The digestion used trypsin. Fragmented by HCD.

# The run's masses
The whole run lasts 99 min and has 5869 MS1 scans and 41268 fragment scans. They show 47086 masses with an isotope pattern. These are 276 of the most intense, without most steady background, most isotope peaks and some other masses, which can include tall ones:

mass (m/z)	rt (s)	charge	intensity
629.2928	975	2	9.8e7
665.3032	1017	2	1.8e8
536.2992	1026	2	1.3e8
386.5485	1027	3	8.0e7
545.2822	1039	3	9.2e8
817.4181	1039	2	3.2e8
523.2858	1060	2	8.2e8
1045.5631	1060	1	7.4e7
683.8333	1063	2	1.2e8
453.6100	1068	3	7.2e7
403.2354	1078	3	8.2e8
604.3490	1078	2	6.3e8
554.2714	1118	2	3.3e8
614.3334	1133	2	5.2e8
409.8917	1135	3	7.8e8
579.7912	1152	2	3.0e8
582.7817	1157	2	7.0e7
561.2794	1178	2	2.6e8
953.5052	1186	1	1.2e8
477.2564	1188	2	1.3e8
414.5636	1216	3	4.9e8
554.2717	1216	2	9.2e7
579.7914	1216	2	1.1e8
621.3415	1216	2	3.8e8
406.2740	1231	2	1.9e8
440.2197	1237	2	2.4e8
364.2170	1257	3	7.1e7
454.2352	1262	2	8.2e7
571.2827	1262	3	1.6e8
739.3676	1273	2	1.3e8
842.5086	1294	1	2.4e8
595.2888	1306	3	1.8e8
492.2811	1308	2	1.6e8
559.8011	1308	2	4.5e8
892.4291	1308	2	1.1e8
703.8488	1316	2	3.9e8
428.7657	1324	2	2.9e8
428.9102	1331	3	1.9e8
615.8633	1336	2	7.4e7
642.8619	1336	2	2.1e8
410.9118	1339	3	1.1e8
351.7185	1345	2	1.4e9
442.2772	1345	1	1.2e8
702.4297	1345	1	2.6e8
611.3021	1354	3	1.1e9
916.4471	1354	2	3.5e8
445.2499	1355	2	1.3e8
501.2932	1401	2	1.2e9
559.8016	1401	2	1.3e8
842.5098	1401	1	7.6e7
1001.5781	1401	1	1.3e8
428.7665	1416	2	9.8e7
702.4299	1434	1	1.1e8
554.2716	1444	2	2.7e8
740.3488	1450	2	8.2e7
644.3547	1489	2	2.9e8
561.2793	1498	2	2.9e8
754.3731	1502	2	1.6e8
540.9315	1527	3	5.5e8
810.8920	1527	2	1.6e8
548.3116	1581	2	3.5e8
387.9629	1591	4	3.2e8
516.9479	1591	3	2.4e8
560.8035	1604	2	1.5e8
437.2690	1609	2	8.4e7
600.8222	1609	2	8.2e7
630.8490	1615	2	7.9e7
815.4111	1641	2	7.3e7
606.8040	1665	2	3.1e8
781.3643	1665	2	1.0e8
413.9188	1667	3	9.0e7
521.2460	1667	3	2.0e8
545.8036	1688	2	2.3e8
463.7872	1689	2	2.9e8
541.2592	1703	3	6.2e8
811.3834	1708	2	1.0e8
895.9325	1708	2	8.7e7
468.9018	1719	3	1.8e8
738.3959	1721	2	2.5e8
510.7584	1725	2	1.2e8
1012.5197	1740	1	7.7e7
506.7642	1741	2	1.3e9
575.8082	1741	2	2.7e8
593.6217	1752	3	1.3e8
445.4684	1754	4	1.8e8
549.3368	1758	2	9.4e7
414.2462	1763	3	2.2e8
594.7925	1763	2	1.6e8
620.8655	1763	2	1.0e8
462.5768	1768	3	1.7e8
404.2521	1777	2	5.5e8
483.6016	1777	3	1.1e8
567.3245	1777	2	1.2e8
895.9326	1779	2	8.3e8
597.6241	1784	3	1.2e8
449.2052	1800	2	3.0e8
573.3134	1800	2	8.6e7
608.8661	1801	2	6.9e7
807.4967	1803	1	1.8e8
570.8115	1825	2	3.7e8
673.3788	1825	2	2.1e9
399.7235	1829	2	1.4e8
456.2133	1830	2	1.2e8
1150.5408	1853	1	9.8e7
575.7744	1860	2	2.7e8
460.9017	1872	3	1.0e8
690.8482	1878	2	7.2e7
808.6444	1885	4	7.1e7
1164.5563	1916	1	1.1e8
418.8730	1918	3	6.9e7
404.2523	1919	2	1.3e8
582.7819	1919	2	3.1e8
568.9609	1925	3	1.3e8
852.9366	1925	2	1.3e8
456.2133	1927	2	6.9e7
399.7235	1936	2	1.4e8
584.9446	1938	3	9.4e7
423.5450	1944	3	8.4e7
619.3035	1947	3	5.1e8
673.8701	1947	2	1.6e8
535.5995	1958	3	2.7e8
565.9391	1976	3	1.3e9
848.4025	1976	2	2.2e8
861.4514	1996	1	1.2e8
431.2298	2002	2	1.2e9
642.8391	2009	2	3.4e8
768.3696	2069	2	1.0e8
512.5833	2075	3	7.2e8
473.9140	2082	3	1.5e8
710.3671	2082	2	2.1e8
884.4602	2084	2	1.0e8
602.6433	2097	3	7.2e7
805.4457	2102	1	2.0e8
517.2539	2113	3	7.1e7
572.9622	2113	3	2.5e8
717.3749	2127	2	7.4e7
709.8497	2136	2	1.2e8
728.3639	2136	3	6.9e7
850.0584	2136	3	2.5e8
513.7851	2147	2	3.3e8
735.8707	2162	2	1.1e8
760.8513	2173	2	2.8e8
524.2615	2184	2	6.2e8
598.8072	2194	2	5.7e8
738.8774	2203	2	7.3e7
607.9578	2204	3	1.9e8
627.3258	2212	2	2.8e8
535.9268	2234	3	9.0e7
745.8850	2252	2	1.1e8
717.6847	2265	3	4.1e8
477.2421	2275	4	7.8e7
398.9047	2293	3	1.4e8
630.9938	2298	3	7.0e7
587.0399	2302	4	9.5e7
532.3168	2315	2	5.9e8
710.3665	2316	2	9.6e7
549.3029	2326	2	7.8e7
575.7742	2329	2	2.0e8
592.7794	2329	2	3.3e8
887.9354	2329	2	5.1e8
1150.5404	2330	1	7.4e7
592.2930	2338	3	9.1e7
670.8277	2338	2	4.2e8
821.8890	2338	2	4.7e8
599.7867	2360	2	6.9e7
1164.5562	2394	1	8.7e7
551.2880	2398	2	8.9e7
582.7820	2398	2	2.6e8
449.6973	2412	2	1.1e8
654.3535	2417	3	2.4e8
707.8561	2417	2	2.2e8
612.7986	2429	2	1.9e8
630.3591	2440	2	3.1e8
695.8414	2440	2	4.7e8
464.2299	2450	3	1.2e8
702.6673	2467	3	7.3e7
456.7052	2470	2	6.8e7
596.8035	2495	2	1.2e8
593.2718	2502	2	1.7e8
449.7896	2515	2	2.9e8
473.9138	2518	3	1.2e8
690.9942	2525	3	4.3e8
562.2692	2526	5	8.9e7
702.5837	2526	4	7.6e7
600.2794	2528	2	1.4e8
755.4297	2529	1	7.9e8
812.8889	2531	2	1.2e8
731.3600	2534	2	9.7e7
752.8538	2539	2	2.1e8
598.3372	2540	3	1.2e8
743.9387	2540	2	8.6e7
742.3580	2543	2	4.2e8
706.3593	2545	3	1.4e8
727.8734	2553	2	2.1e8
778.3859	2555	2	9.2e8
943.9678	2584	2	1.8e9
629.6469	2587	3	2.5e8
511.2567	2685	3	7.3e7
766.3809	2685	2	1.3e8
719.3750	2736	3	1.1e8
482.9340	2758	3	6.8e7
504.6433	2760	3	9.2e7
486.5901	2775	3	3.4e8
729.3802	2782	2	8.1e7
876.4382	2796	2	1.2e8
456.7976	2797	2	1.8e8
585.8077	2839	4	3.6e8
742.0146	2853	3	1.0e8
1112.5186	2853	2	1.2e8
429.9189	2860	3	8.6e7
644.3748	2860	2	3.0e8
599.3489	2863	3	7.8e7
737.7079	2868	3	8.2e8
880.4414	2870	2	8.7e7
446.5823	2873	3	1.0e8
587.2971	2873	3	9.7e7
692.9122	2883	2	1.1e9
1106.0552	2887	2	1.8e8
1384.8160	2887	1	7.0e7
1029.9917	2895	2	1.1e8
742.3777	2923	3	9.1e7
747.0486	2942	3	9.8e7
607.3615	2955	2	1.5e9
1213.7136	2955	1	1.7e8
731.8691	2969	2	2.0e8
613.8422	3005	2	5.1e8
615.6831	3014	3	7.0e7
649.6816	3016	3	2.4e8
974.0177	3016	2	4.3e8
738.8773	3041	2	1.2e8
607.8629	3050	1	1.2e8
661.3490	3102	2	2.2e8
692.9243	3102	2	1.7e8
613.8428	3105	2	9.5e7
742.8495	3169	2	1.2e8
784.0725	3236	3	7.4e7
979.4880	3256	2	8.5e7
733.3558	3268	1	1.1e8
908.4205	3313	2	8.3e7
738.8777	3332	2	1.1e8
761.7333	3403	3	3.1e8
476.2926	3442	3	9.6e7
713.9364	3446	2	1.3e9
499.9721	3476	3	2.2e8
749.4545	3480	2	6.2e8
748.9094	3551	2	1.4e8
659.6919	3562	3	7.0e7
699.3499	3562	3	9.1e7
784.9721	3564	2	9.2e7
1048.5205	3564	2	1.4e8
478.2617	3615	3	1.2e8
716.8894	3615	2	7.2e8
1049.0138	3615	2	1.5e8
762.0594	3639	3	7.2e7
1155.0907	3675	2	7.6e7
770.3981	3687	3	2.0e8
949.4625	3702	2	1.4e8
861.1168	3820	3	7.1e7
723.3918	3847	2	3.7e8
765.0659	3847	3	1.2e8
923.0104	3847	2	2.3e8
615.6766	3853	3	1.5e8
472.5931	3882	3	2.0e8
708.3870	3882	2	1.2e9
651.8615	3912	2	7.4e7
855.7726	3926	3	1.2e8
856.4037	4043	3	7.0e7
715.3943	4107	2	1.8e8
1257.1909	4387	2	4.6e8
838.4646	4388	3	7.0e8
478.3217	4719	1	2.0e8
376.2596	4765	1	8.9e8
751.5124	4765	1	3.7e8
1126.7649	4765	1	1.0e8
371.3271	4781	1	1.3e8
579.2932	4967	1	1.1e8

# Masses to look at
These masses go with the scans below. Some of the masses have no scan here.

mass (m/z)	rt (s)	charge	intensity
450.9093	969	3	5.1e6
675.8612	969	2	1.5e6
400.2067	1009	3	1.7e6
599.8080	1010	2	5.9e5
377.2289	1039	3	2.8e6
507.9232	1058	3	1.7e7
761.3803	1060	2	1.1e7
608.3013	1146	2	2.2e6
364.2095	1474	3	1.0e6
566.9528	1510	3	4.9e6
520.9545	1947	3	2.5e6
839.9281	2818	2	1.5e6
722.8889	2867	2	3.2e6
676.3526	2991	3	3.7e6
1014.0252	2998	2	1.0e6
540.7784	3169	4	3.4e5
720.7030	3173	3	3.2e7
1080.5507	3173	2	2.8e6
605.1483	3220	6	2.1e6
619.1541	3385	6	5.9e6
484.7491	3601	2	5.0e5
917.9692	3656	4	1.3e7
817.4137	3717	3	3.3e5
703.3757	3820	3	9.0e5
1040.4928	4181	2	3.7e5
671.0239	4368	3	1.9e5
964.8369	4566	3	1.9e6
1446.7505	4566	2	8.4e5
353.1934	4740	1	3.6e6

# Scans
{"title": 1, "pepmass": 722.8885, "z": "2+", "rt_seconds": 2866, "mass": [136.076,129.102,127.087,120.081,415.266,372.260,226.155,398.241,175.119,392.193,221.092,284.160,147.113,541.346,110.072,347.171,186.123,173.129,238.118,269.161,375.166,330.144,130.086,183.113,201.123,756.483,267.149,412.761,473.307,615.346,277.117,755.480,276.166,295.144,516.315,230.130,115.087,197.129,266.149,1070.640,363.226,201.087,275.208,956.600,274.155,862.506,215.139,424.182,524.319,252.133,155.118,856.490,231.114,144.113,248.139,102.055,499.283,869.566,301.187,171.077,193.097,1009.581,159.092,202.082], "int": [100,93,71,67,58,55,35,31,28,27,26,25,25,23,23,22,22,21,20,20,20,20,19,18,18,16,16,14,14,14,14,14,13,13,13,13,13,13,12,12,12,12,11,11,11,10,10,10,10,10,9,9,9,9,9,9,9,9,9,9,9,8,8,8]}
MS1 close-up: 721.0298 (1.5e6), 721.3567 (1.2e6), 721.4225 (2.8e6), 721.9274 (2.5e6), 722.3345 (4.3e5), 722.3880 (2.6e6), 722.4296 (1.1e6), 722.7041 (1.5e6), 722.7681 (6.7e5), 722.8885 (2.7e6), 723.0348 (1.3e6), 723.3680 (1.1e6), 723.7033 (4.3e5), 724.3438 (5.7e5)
Possible sequences:
- QFAELIQPIETR, probability 55%
- none of these, probability 45%
Matched peaks:
102.055 → E immonium
120.081 → F immonium
175.119 → y1
248.139 → a2
276.166 → y2
330.144 → b3-17
347.171 → b3
615.346 → y5
856.490 → y7

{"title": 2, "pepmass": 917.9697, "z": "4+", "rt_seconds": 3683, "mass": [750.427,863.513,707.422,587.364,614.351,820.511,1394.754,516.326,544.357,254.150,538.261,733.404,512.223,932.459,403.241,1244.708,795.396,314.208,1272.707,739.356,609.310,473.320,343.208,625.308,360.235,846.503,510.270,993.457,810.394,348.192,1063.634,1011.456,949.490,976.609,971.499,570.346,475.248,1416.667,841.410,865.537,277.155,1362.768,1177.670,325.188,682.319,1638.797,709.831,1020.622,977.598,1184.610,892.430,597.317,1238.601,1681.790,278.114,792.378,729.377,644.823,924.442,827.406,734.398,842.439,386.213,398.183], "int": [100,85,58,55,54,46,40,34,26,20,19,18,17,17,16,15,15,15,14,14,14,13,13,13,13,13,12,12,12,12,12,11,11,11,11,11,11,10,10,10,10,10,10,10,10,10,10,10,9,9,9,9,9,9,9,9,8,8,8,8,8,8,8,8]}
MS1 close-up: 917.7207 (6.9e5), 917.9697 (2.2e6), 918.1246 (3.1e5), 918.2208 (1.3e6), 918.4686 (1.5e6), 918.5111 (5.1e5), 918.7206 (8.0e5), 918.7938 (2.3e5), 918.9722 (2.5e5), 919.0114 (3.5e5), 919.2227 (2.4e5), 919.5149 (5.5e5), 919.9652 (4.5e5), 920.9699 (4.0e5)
Possible sequences: unassigned

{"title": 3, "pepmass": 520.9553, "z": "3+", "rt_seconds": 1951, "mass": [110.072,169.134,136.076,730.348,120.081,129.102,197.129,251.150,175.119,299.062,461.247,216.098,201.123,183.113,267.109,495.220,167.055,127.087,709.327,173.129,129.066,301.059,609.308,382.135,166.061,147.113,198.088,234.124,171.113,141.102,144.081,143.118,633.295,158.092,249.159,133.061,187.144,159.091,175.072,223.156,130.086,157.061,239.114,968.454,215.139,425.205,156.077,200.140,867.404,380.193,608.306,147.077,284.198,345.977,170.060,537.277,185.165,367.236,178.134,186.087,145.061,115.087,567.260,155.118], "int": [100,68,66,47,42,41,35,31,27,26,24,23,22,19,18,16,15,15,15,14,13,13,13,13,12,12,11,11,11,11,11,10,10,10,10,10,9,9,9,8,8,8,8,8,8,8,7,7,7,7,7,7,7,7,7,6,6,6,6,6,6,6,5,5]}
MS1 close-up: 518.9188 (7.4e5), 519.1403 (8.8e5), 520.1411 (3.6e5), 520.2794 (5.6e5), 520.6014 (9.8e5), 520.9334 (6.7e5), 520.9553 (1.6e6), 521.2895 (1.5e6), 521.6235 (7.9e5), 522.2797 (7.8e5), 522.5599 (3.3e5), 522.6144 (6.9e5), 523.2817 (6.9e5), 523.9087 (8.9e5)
Possible sequences:
- PVIGILTHPGDGATGR, probability 99%
Matched peaks:
110.072 → H immonium
158.092 → y1-17
169.134 → a2
175.119 → y1
197.129 → b2
284.198 → IGI internal
367.236 → b4
425.205 → y9-18^2
461.247 → y5
633.295 → y7
730.348 → y8
867.404 → y9
968.454 → y10

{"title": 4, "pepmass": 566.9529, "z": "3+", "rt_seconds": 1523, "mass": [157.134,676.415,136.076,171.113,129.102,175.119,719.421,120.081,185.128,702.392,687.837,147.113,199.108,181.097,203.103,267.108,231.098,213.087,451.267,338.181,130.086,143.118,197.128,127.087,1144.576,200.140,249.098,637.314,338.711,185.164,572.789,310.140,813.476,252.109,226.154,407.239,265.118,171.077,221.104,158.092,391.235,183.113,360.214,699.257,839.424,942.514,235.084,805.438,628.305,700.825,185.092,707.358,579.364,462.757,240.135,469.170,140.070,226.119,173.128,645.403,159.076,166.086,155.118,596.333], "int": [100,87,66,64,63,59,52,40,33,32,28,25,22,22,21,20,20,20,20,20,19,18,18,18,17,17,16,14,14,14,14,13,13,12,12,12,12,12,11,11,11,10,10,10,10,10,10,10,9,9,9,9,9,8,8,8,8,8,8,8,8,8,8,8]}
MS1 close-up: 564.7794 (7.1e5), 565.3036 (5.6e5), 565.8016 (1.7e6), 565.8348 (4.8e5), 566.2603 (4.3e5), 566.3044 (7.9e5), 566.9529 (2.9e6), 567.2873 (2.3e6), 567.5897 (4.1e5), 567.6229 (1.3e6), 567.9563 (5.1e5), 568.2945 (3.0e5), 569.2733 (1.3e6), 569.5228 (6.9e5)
Possible sequences: unassigned

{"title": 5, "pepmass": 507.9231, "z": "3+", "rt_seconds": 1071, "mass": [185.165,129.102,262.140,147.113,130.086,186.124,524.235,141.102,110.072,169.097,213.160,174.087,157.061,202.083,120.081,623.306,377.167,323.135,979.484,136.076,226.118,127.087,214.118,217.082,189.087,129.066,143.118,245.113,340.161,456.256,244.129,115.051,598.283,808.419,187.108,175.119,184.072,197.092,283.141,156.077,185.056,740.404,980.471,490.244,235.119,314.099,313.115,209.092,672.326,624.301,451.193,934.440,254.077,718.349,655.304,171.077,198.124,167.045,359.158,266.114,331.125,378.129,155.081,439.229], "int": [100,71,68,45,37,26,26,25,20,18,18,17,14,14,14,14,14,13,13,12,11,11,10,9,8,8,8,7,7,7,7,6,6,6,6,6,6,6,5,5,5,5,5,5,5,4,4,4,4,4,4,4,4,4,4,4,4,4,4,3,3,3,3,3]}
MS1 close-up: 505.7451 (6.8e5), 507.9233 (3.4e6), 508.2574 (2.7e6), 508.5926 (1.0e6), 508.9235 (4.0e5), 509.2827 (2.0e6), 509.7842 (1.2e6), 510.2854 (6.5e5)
Possible sequences:
- IVNSEGNK[+57.0215]VFDDK, probability 90%
Matched peaks:
120.081 → F immonium
129.102 → y1-18
130.086 → y1-17
147.113 → y1
174.087 → NS-28 internal
184.072 → NS-18 internal
185.165 → a2
186.124 → VN-28 internal
189.087 → y3^2
202.083 → NS internal
213.160 → b2
214.118 → VN internal
217.082 → SE internal
244.129 → y2-18
245.113 → y2-17
262.140 → y2
313.115 → NSE-18 internal
331.125 → NSE internal
359.158 → y3-18
377.167 → y3
378.129 → FDD internal
456.256 → GNK[+57.0215]V internal
490.244 → y8^2
524.235 → y4
598.283 → y10^2
623.306 → y5
655.304 → y11^2
808.419 → y6
979.484 → y8

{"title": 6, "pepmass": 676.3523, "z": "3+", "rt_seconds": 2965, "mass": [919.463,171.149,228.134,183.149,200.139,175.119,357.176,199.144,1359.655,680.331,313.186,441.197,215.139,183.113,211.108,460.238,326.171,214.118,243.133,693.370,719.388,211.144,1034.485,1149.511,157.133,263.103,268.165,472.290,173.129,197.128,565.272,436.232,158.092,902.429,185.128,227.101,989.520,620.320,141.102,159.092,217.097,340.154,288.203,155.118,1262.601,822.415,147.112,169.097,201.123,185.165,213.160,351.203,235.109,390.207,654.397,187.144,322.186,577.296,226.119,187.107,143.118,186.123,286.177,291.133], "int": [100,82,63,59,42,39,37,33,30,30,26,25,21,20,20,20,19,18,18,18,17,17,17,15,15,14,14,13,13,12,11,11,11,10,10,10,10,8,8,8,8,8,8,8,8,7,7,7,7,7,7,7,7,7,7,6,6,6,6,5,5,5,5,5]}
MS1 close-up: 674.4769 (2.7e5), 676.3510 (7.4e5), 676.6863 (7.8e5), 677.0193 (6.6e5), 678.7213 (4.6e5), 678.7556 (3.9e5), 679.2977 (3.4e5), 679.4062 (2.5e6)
Possible sequences:
- VVNLELPIDDPEKENFR, probability 99%
Matched peaks:
158.092 → y1-17
171.149 → a2
175.119 → y1
183.149 → LP-28 internal
186.123 → VN-28 internal
199.144 → b2
200.139 → NL-28 internal
211.144 → LP internal
214.118 → VN internal
215.139 → LE-28 internal
227.101 → PE internal
228.134 → NL internal
243.133 → LE internal
313.186 → b3
322.186 → y2
326.171 → PID internal
357.176 → NLE internal
436.232 → y3
441.197 → PIDD internal
460.238 → y7^2
565.272 → y4
680.331 → y11^2
693.370 → y5
822.415 → y6
902.429 → y7-17
919.463 → y7
1034.485 → y8
1149.511 → y9
1262.601 → y10
1359.655 → y11

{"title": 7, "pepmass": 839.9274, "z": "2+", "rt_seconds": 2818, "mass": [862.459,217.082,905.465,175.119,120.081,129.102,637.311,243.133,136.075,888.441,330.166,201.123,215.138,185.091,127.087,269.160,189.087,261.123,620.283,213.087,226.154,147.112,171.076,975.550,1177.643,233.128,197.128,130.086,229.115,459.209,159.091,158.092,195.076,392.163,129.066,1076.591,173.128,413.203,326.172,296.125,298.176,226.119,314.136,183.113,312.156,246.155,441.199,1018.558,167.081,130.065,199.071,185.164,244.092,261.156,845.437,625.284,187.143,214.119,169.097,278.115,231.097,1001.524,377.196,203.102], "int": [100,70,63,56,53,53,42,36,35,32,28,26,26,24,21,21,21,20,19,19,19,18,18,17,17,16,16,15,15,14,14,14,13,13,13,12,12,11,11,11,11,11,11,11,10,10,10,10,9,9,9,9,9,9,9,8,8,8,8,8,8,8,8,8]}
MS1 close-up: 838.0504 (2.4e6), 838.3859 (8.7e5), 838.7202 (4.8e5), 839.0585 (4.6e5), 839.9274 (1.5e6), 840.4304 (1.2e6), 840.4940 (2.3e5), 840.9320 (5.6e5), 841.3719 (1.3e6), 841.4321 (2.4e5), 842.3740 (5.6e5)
Possible sequences:
- TDLETTLPK[+43.0058]PYMAR, probability 55%
- none of these, probability 45%
Matched peaks:
136.075 → Y immonium
158.092 → y1-17
175.119 → y1
189.087 → a2
199.071 → b2-18
217.082 → b2
246.155 → y2
312.156 → b3-18
330.166 → b3
377.196 → y3
392.163 → PYM internal
441.199 → b4-18
459.209 → b4
620.283 → y5-17
637.311 → y5
888.441 → y7-17
905.465 → y7
1001.524 → y8-17
1018.558 → y8

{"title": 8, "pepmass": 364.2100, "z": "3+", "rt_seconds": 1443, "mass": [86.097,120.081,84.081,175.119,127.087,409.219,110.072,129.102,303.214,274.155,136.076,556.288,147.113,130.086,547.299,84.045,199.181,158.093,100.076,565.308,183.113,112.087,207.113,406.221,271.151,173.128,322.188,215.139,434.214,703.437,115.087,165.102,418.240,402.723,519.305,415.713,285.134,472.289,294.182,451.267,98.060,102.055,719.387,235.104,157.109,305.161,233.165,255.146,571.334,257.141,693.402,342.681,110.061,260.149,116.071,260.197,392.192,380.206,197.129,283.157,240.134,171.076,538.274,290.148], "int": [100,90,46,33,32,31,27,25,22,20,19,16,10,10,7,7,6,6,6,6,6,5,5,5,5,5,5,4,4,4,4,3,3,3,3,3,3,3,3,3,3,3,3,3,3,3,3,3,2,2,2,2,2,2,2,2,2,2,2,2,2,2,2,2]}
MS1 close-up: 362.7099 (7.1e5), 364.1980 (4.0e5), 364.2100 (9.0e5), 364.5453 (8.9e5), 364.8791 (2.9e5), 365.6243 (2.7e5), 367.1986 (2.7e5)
Possible sequences:
- RNYLHFIK, probability 98%
Matched peaks:
84.081 → K-17 immonium
86.097 → L/I immonium
110.072 → H immonium
112.087 → R-17 immonium
120.081 → F immonium
129.102 → y1-18
130.086 → y1-17
136.076 → Y immonium
147.113 → y1
257.141 → HF-28 internal
260.197 → y2
271.151 → b2
274.155 → b4^2
285.134 → HF internal
342.681 → b5^2
406.221 → a3
434.214 → b3
519.305 → a4
547.299 → b4

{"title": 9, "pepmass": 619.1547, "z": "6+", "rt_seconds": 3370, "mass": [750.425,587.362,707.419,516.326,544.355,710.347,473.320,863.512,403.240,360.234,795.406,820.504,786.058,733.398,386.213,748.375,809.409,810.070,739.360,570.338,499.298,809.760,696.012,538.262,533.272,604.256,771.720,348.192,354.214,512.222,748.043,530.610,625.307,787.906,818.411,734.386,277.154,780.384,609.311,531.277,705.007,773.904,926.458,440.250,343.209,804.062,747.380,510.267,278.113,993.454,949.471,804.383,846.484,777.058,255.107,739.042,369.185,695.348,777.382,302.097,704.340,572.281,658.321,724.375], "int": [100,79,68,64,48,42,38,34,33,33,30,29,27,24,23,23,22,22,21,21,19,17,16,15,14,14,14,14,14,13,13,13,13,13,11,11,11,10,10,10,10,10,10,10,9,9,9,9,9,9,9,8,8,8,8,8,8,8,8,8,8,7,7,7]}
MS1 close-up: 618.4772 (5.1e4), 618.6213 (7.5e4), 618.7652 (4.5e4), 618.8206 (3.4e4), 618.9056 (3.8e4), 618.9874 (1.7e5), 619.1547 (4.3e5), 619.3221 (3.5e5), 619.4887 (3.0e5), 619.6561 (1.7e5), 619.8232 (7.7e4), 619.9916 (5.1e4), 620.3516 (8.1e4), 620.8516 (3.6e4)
Possible sequences: no reliable match

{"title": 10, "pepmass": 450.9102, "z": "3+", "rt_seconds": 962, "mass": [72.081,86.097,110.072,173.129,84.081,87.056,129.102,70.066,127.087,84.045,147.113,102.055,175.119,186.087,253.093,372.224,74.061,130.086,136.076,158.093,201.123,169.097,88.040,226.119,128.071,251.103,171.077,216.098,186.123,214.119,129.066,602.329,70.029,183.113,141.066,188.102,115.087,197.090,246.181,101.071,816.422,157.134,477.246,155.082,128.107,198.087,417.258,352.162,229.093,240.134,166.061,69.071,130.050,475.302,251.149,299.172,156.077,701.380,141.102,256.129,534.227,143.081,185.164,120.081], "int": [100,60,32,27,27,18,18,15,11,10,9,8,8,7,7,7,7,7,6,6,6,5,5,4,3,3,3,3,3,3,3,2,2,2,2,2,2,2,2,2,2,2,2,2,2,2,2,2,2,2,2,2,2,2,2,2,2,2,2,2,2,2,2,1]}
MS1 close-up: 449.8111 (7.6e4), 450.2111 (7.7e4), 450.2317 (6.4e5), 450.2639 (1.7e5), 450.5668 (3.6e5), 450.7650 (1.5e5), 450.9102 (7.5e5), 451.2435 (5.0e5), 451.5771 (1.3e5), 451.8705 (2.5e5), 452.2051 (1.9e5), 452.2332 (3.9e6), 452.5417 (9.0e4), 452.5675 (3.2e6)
Possible sequences:
- VNAIHDVGANNVK, probability 99%
Matched peaks:
72.081 → V immonium
74.061 → y1^2
84.081 → K-17 immonium
86.097 → L/I immonium
87.056 → N immonium
88.040 → D immonium
101.071 → GA-28 internal
110.072 → H immonium
129.066 → GA internal
129.102 → y1-18
130.086 → y1-17
147.113 → y1
158.093 → NA-28 internal
186.087 → NA internal
186.123 → a2
197.090 → b2-17
214.119 → b2
229.093 → NN internal
246.181 → y2
251.149 → IH internal
253.093 → HD internal
299.172 → NAI internal
352.162 → HDV internal
477.246 → y9^2
602.329 → y6
816.422 → y8

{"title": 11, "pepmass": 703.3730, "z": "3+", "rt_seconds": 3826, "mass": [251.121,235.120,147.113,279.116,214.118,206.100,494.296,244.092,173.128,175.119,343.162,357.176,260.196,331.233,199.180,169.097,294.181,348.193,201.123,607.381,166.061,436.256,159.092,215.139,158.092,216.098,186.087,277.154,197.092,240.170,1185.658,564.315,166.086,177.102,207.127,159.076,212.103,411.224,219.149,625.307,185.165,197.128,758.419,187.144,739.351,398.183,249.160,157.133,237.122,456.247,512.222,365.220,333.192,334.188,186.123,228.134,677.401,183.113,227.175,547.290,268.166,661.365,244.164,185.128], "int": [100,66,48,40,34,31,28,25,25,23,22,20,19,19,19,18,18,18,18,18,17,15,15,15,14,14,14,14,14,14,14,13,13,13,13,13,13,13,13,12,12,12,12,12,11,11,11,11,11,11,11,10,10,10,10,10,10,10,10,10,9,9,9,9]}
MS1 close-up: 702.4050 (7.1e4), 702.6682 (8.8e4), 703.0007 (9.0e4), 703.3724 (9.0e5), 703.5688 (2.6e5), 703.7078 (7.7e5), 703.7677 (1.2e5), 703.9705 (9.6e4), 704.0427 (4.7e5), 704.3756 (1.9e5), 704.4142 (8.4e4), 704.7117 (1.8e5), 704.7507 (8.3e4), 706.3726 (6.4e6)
Possible sequences:
- MFVPHYNLNANSIIYALK, probability 40%
- MFVPHYNLNANSILYALK, probability 40%
- none of these, probability 20%
Matched peaks (first sequence):
147.113 → y1
251.121 → a2
260.196 → y2
279.116 → b2
331.233 → y3
334.188 → VPH internal
348.193 → IYA internal
398.183 → PHY internal
494.296 → y4
512.222 → PHYN internal
607.381 → y5
625.307 → PHYNL internal
739.351 → PHYNLN internal

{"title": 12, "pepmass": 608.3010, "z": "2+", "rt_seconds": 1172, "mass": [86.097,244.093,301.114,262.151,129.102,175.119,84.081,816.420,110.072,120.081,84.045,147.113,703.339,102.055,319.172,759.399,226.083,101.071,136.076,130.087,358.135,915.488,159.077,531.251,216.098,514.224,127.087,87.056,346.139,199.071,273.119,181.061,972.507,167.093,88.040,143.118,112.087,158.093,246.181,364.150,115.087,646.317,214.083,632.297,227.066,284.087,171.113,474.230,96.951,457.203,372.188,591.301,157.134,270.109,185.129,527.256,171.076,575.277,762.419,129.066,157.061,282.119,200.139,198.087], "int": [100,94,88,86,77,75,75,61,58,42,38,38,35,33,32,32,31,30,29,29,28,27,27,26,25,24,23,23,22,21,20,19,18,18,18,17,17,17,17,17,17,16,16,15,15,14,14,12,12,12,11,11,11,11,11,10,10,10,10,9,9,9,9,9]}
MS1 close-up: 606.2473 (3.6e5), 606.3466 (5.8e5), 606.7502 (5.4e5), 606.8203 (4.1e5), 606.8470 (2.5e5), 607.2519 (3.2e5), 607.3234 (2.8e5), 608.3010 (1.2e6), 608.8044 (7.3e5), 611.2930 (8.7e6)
Possible sequences:
- NEGVLATPD[+57.0215]SR, probability 60%
- none of these, probability 40%
Matched peaks:
84.045 → E-18 immonium
86.097 → L/I immonium
87.056 → a1
102.055 → E immonium
112.087 → R-17 immonium
157.134 → LA-28 internal
158.093 → y1-17
175.119 → y1
185.129 → LA internal
216.098 → a2
226.083 → b2-18
227.066 → b2-17
244.093 → b2
262.151 → y2
270.109 → PD[+57.0215] internal
273.119 → a3
284.087 → b3-17
301.114 → b3
514.224 → y4-17
531.251 → y4
632.297 → y5
703.339 → y6
816.420 → y7
915.488 → y8
972.507 → y9

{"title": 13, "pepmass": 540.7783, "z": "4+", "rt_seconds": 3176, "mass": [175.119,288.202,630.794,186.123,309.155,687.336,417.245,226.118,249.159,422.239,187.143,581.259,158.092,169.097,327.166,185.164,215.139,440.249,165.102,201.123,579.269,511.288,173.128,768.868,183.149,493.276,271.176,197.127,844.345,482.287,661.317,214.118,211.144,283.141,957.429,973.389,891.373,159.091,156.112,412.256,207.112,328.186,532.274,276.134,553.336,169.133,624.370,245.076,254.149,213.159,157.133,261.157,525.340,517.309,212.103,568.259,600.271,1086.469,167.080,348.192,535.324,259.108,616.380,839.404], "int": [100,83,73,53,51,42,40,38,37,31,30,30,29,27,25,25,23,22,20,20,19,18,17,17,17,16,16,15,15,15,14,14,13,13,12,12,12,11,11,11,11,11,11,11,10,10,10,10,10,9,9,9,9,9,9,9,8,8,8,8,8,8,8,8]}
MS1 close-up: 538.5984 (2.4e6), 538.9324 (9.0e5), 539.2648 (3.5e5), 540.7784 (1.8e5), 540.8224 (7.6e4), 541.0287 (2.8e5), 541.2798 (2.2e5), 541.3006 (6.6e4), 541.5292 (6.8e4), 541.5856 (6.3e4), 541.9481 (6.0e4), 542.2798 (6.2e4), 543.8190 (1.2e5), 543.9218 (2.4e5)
Possible sequences:
- LPAGTIAYLVNRDDEDELR, probability 99%
Matched peaks:
158.092 → y1-17
169.097 → PA internal
175.119 → y1
183.149 → a2
185.164 → LV-28 internal
186.123 → VN-28 internal
187.143 → TI-28 internal
197.127 → TI-18 internal
211.144 → b2
213.159 → LV internal
214.118 → VN internal
215.139 → TI internal
226.118 → PAG internal
245.076 → DE internal
271.176 → y2-17
288.202 → y2
327.166 → PAGT internal
348.192 → IAY internal
412.256 → a5
417.245 → y3
422.239 → b5-18
440.249 → b5
511.288 → PAGTIA internal
525.340 → a6
532.274 → y4
535.324 → b6-18
553.336 → b6
581.259 → y9^2
624.370 → b7
630.794 → y10^2
661.317 → y5
687.336 → y11^2
768.868 → y12^2
891.373 → y7

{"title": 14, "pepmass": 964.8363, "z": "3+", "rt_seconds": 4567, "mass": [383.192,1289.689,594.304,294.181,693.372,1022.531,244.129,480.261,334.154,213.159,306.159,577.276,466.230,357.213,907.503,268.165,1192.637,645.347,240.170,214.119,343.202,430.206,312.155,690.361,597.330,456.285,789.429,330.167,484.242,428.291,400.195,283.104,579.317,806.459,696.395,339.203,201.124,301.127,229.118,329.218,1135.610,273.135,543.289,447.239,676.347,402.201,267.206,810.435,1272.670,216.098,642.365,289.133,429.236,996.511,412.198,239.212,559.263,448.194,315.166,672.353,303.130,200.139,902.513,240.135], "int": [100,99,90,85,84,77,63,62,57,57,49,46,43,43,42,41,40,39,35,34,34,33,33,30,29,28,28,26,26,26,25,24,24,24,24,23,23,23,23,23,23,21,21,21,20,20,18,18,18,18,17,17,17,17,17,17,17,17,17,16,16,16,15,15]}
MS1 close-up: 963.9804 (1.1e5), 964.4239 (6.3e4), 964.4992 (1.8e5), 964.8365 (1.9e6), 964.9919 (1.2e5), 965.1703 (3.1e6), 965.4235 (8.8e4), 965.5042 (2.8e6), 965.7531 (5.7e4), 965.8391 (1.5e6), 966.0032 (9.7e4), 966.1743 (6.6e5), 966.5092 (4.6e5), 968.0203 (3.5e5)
Possible sequences:
- VLSGVWFLSTGGVEGNPGIDTIVNWFK, probability 99%
Matched peaks:
201.124 → LS internal
213.159 → b2
214.119 → VN internal
216.098 → TGG internal
229.118 → VE internal
244.129 → SGV internal
268.165 → PGI internal
273.135 → NW-28 internal
294.181 → y2
301.127 → NW internal
303.130 → STGG internal
306.159 → WF-28 internal
312.155 → IDT-18 internal
315.166 → TGGV internal
329.218 → a4
330.167 → IDT internal
334.154 → WF internal
339.203 → b4-18
357.213 → b4
383.192 → PGID internal
400.195 → VNW internal
429.236 → DTIV internal
430.206 → SGVW internal
447.239 → WFL internal
456.285 → b5
480.261 → y3
484.242 → PGIDT internal
577.276 → y4-17
594.304 → y4
642.365 → b6
645.347 → y11^2
676.347 → y5-17
693.372 → y5
789.429 → b7
806.459 → y6
902.513 → b8
907.503 → y7
1022.531 → y8
1135.610 → y9
1192.637 → y10
1272.670 → y11-17
1289.689 → y11

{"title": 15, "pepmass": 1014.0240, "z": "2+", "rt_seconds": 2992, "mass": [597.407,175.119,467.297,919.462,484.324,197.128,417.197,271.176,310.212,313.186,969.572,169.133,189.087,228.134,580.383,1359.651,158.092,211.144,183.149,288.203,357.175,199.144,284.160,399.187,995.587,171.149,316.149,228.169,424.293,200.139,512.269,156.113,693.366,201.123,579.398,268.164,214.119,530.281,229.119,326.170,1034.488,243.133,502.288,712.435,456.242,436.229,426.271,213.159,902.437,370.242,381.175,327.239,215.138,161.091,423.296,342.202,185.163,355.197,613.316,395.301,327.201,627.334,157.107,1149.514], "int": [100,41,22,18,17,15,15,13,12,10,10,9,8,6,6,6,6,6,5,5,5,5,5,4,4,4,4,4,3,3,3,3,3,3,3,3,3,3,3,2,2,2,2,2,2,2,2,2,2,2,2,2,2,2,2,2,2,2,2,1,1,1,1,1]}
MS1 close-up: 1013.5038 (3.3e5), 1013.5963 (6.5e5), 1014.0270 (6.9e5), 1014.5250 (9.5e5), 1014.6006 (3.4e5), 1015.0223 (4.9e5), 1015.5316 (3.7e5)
The same neutral mass as scan 6, in a different charge state and at about the same time. Shared peaks include that scan's b3, y1, y3, y5, y7, y8, y9 and y11.
Possible sequences:
- VVNLELPIDDPEKENFR, probability 99%
Matched peaks:
157.107 → y1-18
158.092 → y1-17
171.149 → a2
175.119 → y1
199.144 → b2
313.186 → b3
326.170 → PID internal
327.201 → VNL internal
355.197 → PEK internal
357.175 → NLE internal
426.271 → b4
436.229 → y3
456.242 → VNLE internal
693.366 → y5
902.437 → y7-17
919.462 → y7
1034.488 → y8
1149.514 → y9
1359.651 → y11

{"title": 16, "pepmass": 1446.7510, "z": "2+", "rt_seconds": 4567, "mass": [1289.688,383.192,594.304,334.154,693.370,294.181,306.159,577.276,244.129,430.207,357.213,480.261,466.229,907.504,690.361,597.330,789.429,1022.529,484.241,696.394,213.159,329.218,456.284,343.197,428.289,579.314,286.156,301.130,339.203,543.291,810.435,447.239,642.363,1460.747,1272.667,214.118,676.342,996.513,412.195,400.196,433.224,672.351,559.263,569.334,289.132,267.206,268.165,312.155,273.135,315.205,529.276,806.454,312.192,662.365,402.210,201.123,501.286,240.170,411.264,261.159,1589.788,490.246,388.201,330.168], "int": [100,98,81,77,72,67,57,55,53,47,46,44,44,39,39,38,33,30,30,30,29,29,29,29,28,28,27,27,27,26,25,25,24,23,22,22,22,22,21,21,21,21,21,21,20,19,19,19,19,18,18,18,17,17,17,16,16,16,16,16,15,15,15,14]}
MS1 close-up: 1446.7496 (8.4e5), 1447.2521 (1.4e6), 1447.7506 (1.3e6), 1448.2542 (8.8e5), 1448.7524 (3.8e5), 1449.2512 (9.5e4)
The same neutral mass as scan 14, in a different charge state and at about the same time. Recurring here: that scan's y2, y3, y4, y5, y6, y7, y8 and y11.
Possible sequences:
- VLSGVWFLSTGGVEGNPGIDTIVNWFK, probability 99%
Matched peaks:
213.159 → b2
214.118 → GGV internal
244.129 → SGV internal
268.165 → PGI internal
294.181 → y2
312.155 → IDT-18 internal
329.218 → a4
330.168 → IDT internal
339.203 → b4-18
357.213 → b4
383.192 → PGID internal
400.196 → VNW internal
428.289 → a5
430.207 → SGVW internal
433.224 → VWF internal
447.239 → WFL internal
456.284 → b5
480.261 → y3
484.241 → PGIDT internal
490.246 → GVWF internal
577.276 → y4-17
594.304 → y4
642.363 → b6
676.342 → y5-17
693.370 → y5
789.429 → b7
806.454 → y6
907.504 → y7
1022.529 → y8
1272.667 → y11-17
1289.688 → y11
1460.747 → y13
1589.788 → y14

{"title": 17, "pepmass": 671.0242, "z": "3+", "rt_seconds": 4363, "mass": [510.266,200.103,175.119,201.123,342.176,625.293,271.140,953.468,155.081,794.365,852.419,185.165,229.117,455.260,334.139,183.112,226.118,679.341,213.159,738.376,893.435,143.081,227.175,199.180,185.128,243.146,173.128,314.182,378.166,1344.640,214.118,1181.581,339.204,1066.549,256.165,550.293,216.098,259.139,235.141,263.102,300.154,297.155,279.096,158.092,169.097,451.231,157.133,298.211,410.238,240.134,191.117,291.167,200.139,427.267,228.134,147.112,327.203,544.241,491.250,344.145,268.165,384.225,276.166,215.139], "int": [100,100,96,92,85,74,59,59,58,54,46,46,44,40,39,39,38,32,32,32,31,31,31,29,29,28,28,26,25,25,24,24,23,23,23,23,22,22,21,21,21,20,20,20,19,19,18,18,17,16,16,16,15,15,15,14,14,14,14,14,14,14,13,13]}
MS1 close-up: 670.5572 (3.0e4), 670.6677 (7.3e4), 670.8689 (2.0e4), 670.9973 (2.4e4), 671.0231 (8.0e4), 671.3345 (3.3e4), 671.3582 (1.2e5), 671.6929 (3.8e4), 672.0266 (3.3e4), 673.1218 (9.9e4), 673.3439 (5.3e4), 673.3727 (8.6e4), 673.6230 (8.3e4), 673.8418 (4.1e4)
Possible sequences:
- GAAAAIIVYDITNLDSFTR, probability 99%
Matched peaks:
158.092 → y1-17
175.119 → y1
200.103 → b3
214.118 → AAA internal
243.146 → a4
256.165 → AAI internal
259.139 → y2-17
271.140 → b4
276.166 → y2
298.211 → AII internal
314.182 → a5
327.203 → AAAI internal
342.176 → b5
378.166 → VYD internal
427.267 → a6
455.260 → b6
491.250 → IVYD internal
510.266 → y4
625.293 → y5
738.376 → y6
852.419 → y7
953.468 → y8
1066.549 → y9
1181.581 → y10
1344.640 → y11

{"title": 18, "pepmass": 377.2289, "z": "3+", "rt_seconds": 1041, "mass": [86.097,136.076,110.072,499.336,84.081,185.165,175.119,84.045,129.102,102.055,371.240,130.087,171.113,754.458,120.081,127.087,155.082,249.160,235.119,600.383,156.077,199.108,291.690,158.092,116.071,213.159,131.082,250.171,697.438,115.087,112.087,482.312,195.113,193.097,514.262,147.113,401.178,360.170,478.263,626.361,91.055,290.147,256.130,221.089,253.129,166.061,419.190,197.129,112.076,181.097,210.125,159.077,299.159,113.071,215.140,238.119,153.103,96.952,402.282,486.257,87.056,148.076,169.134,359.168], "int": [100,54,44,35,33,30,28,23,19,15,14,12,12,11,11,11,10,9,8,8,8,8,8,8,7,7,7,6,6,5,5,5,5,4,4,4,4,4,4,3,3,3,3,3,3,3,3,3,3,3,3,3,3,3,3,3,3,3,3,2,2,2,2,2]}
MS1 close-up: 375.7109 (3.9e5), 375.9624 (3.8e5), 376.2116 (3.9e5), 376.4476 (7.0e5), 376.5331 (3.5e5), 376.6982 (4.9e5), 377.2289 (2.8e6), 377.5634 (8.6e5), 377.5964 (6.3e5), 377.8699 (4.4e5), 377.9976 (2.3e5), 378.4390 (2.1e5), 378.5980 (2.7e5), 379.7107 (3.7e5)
Possible sequences: no confident match

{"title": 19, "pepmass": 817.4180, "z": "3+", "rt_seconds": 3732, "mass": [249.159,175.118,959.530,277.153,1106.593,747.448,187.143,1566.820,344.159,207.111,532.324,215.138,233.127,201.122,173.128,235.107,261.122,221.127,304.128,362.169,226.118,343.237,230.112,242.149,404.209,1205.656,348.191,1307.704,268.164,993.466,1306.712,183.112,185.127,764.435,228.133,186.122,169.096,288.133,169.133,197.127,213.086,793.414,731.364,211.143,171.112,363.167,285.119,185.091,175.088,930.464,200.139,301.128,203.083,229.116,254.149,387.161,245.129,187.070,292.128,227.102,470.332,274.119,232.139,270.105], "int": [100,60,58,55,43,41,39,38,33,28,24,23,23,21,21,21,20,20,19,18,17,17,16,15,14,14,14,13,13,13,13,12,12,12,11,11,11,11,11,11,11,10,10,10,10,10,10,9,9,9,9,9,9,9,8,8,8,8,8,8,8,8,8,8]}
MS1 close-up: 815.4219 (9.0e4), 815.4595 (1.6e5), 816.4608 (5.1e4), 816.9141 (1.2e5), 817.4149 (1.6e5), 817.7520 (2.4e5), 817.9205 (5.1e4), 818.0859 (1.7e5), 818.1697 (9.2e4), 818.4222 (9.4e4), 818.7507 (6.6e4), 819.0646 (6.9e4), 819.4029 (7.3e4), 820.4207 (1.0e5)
Possible sequences:
- IYASFGSSAPYTVFPDSKPFLR, probability 90%
Matched peaks:
175.118 → y1
249.159 → a2
274.119 → SFG-18 internal
277.153 → b2
292.128 → SFG internal
344.159 → PYT-18 internal
348.191 → b3
362.169 → PYT internal
363.167 → ASFG internal
532.324 → y4
747.448 → y6
959.530 → y8
1106.593 → y9
1205.656 → y10
1306.712 → y11
1307.704 → y11 iso1
1566.820 → y13

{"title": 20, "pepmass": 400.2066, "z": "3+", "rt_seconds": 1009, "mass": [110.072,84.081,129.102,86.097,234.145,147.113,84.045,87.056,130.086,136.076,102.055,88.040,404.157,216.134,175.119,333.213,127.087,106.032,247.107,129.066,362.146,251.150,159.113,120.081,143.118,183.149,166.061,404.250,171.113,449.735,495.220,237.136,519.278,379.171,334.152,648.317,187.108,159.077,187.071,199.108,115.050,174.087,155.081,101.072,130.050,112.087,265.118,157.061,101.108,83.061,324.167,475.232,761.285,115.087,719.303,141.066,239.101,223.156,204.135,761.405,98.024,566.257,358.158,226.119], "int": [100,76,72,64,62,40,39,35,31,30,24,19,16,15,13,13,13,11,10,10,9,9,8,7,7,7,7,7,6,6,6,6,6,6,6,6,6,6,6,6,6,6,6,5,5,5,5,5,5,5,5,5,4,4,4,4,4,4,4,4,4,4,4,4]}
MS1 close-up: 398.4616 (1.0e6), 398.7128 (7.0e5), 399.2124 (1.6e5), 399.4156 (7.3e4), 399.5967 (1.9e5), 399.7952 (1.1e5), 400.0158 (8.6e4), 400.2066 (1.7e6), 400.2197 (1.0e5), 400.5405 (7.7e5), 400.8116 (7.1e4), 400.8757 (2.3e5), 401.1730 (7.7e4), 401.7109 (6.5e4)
Possible sequences:
- NSVHLEDAVSK, probability 99%
Matched peaks:
84.045 → E-18 immonium
84.081 → K-17 immonium
86.097 → L/I immonium
87.056 → a1
88.040 → D immonium
101.108 → K immonium
102.055 → E immonium
110.072 → H immonium
129.102 → y1-18
130.086 → y1-17
143.118 → AV-28 internal
147.113 → y1
159.077 → DA-28 internal
159.113 → SV-28 internal
171.113 → AV internal
174.087 → a2
187.071 → DA internal
187.108 → SV internal
216.134 → y2-18
223.156 → HL-28 internal
234.145 → y2
237.136 → VH internal
251.150 → HL internal
324.167 → SVH internal
333.213 → y3
358.158 → LED internal
404.250 → y4
449.735 → y8^2
495.220 → HLED internal
519.278 → y5
648.317 → y6
761.405 → y7

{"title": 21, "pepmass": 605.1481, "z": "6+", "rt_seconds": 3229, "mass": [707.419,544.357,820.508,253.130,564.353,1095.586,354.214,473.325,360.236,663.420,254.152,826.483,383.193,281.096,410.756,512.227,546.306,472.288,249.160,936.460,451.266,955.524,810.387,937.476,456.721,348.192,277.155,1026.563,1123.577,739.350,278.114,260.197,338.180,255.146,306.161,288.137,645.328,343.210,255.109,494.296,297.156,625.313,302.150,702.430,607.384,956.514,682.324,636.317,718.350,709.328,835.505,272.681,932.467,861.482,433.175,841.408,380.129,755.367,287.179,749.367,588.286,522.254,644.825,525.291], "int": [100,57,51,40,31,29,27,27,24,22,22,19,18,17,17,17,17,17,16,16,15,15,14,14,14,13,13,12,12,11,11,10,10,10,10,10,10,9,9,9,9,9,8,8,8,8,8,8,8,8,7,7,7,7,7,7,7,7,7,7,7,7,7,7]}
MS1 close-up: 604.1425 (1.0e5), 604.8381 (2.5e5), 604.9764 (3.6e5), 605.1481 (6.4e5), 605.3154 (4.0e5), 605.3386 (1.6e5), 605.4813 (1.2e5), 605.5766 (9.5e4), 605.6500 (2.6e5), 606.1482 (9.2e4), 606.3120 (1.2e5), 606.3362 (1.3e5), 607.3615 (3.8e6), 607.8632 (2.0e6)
Possible sequences:
- LSAEHGSLHK[+14.0157]NTM[+15.9949]FVPHYNLNANSIIYALKGR, probability 25%
- LSAE[+14.0157]HGSLHKNTM[+15.9949]FVPHYNLNANSIIYALKGR, probability 10%
- none of these, probability 65%
Matched peaks (first sequence):
249.160 → IY-28 internal
254.152 → b3-18
272.681 → y5^2
277.155 → IY internal
278.114 → YN internal
338.180 → SLH internal
343.210 → y3-17
348.192 → IYA internal
354.214 → y6^2
360.236 → y3
383.193 → b4-18
410.756 → y7^2
473.325 → y4
512.227 → PHYN internal
544.357 → y5
625.313 → PHYNL internal
636.317 → b12-18^2
645.328 → b12^2
682.324 → b7
707.419 → y6
739.350 → PHYNLN internal
820.508 → y7
932.467 → b9
1095.586 → y19^2

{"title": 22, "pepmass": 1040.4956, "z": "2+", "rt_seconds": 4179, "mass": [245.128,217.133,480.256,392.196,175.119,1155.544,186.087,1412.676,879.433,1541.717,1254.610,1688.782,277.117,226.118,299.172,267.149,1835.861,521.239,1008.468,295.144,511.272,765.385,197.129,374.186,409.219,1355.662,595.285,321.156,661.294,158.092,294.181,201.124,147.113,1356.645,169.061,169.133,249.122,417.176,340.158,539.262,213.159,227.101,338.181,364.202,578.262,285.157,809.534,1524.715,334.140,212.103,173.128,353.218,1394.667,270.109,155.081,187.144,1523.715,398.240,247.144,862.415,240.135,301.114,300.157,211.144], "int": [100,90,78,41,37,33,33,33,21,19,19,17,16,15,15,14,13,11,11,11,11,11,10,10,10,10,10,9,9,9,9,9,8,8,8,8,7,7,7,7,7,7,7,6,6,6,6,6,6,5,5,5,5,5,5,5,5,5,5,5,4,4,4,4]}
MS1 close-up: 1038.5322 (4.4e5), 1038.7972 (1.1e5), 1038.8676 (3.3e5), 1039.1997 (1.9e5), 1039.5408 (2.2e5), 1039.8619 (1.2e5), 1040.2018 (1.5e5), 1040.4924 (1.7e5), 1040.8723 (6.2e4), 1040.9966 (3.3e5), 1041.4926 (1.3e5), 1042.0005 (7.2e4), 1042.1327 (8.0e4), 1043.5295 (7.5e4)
Possible sequences:
- FPFFEGTVFENGIDAAYR, probability 99%
Matched peaks:
158.092 → y1-17
173.128 → TV-28 internal
175.119 → y1
201.124 → TV internal
217.133 → a2
245.128 → b2
247.144 → VF internal
249.122 → FE-28 internal
267.149 → FF-28 internal
277.117 → FE internal
285.157 → NGI internal
295.144 → FF internal
300.157 → IDA internal
301.114 → ENG internal
321.156 → y2-17
334.140 → FEG internal
338.181 → y2
364.202 → a3
374.186 → b3-18
392.196 → b3
409.219 → y3
480.256 → y4
511.272 → a4
521.239 → PFFE internal
539.262 → b4
578.262 → y5-17
595.285 → y5
765.385 → y7
862.415 → y8-17
879.433 → y8
1008.468 → y9
1155.544 → y10
1254.610 → y11
1355.662 → y12
1394.667 → y13-18
1412.676 → y13
1523.715 → y14-18
1524.715 → y14-17
1541.717 → y14
1688.782 → y15
1835.861 → y16

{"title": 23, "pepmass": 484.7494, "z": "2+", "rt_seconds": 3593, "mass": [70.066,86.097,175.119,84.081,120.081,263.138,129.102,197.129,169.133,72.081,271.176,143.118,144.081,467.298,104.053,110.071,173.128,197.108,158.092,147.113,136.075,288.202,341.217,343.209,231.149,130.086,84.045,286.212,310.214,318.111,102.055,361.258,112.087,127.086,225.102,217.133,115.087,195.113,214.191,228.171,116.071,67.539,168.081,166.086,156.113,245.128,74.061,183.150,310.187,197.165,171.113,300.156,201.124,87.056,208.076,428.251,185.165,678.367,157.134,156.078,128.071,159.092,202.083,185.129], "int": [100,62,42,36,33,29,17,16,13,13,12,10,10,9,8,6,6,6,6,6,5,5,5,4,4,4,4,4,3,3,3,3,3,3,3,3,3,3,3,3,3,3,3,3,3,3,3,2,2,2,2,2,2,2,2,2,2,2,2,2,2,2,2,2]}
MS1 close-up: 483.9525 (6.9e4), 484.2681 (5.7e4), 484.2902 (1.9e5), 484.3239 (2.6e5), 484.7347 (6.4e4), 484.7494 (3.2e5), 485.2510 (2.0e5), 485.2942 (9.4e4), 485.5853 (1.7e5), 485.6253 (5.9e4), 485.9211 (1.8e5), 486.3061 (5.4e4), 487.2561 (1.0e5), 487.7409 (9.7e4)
Possible sequences: unassigned

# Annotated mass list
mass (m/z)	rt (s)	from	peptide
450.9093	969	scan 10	VNAIHDVGANNVK
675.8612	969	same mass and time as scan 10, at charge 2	VNAIHDVGANNVK
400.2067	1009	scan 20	NSVHLEDAVSK
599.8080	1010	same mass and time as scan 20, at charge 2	NSVHLEDAVSK
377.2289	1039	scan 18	no label
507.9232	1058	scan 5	IVNSEGNK[+57.0215]VFDDK
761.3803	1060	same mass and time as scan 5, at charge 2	IVNSEGNK[+57.0215]VFDDK
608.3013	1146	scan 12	NEGVLATPD[+57.0215]SR (uncertain)
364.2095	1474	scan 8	RNYLHFIK
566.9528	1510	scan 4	no label
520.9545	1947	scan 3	PVIGILTHPGDGATGR
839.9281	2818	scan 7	TDLETTLPK[+43.0058]PYMAR (uncertain)
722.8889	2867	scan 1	QFAELIQPIETR (uncertain)
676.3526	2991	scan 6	VVNLELPIDDPEKENFR
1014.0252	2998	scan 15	VVNLELPIDDPEKENFR
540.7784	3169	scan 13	LPAGTIAYLVNRDDEDELR
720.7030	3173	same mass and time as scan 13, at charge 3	LPAGTIAYLVNRDDEDELR
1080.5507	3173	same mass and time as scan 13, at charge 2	LPAGTIAYLVNRDDEDELR
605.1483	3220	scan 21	LSAEHGSLHK[+14.0157]NTM[+15.9949]FVPHYNLNANSIIYALKGR (only a guess)
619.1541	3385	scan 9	no label
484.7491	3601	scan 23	no label
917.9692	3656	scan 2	no label
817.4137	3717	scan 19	IYASFGSSAPYTVFPDSKPFLR
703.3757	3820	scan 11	MFVPHYNLNANSIIYALK (I or L uncertain)
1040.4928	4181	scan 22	FPFFEGTVFENGIDAAYR
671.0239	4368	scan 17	GAAAAIIVYDITNLDSFTR
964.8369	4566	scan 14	VLSGVWFLSTGGVEGNPGIDTIVNWFK
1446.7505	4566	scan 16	VLSGVWFLSTGGVEGNPGIDTIVNWFK
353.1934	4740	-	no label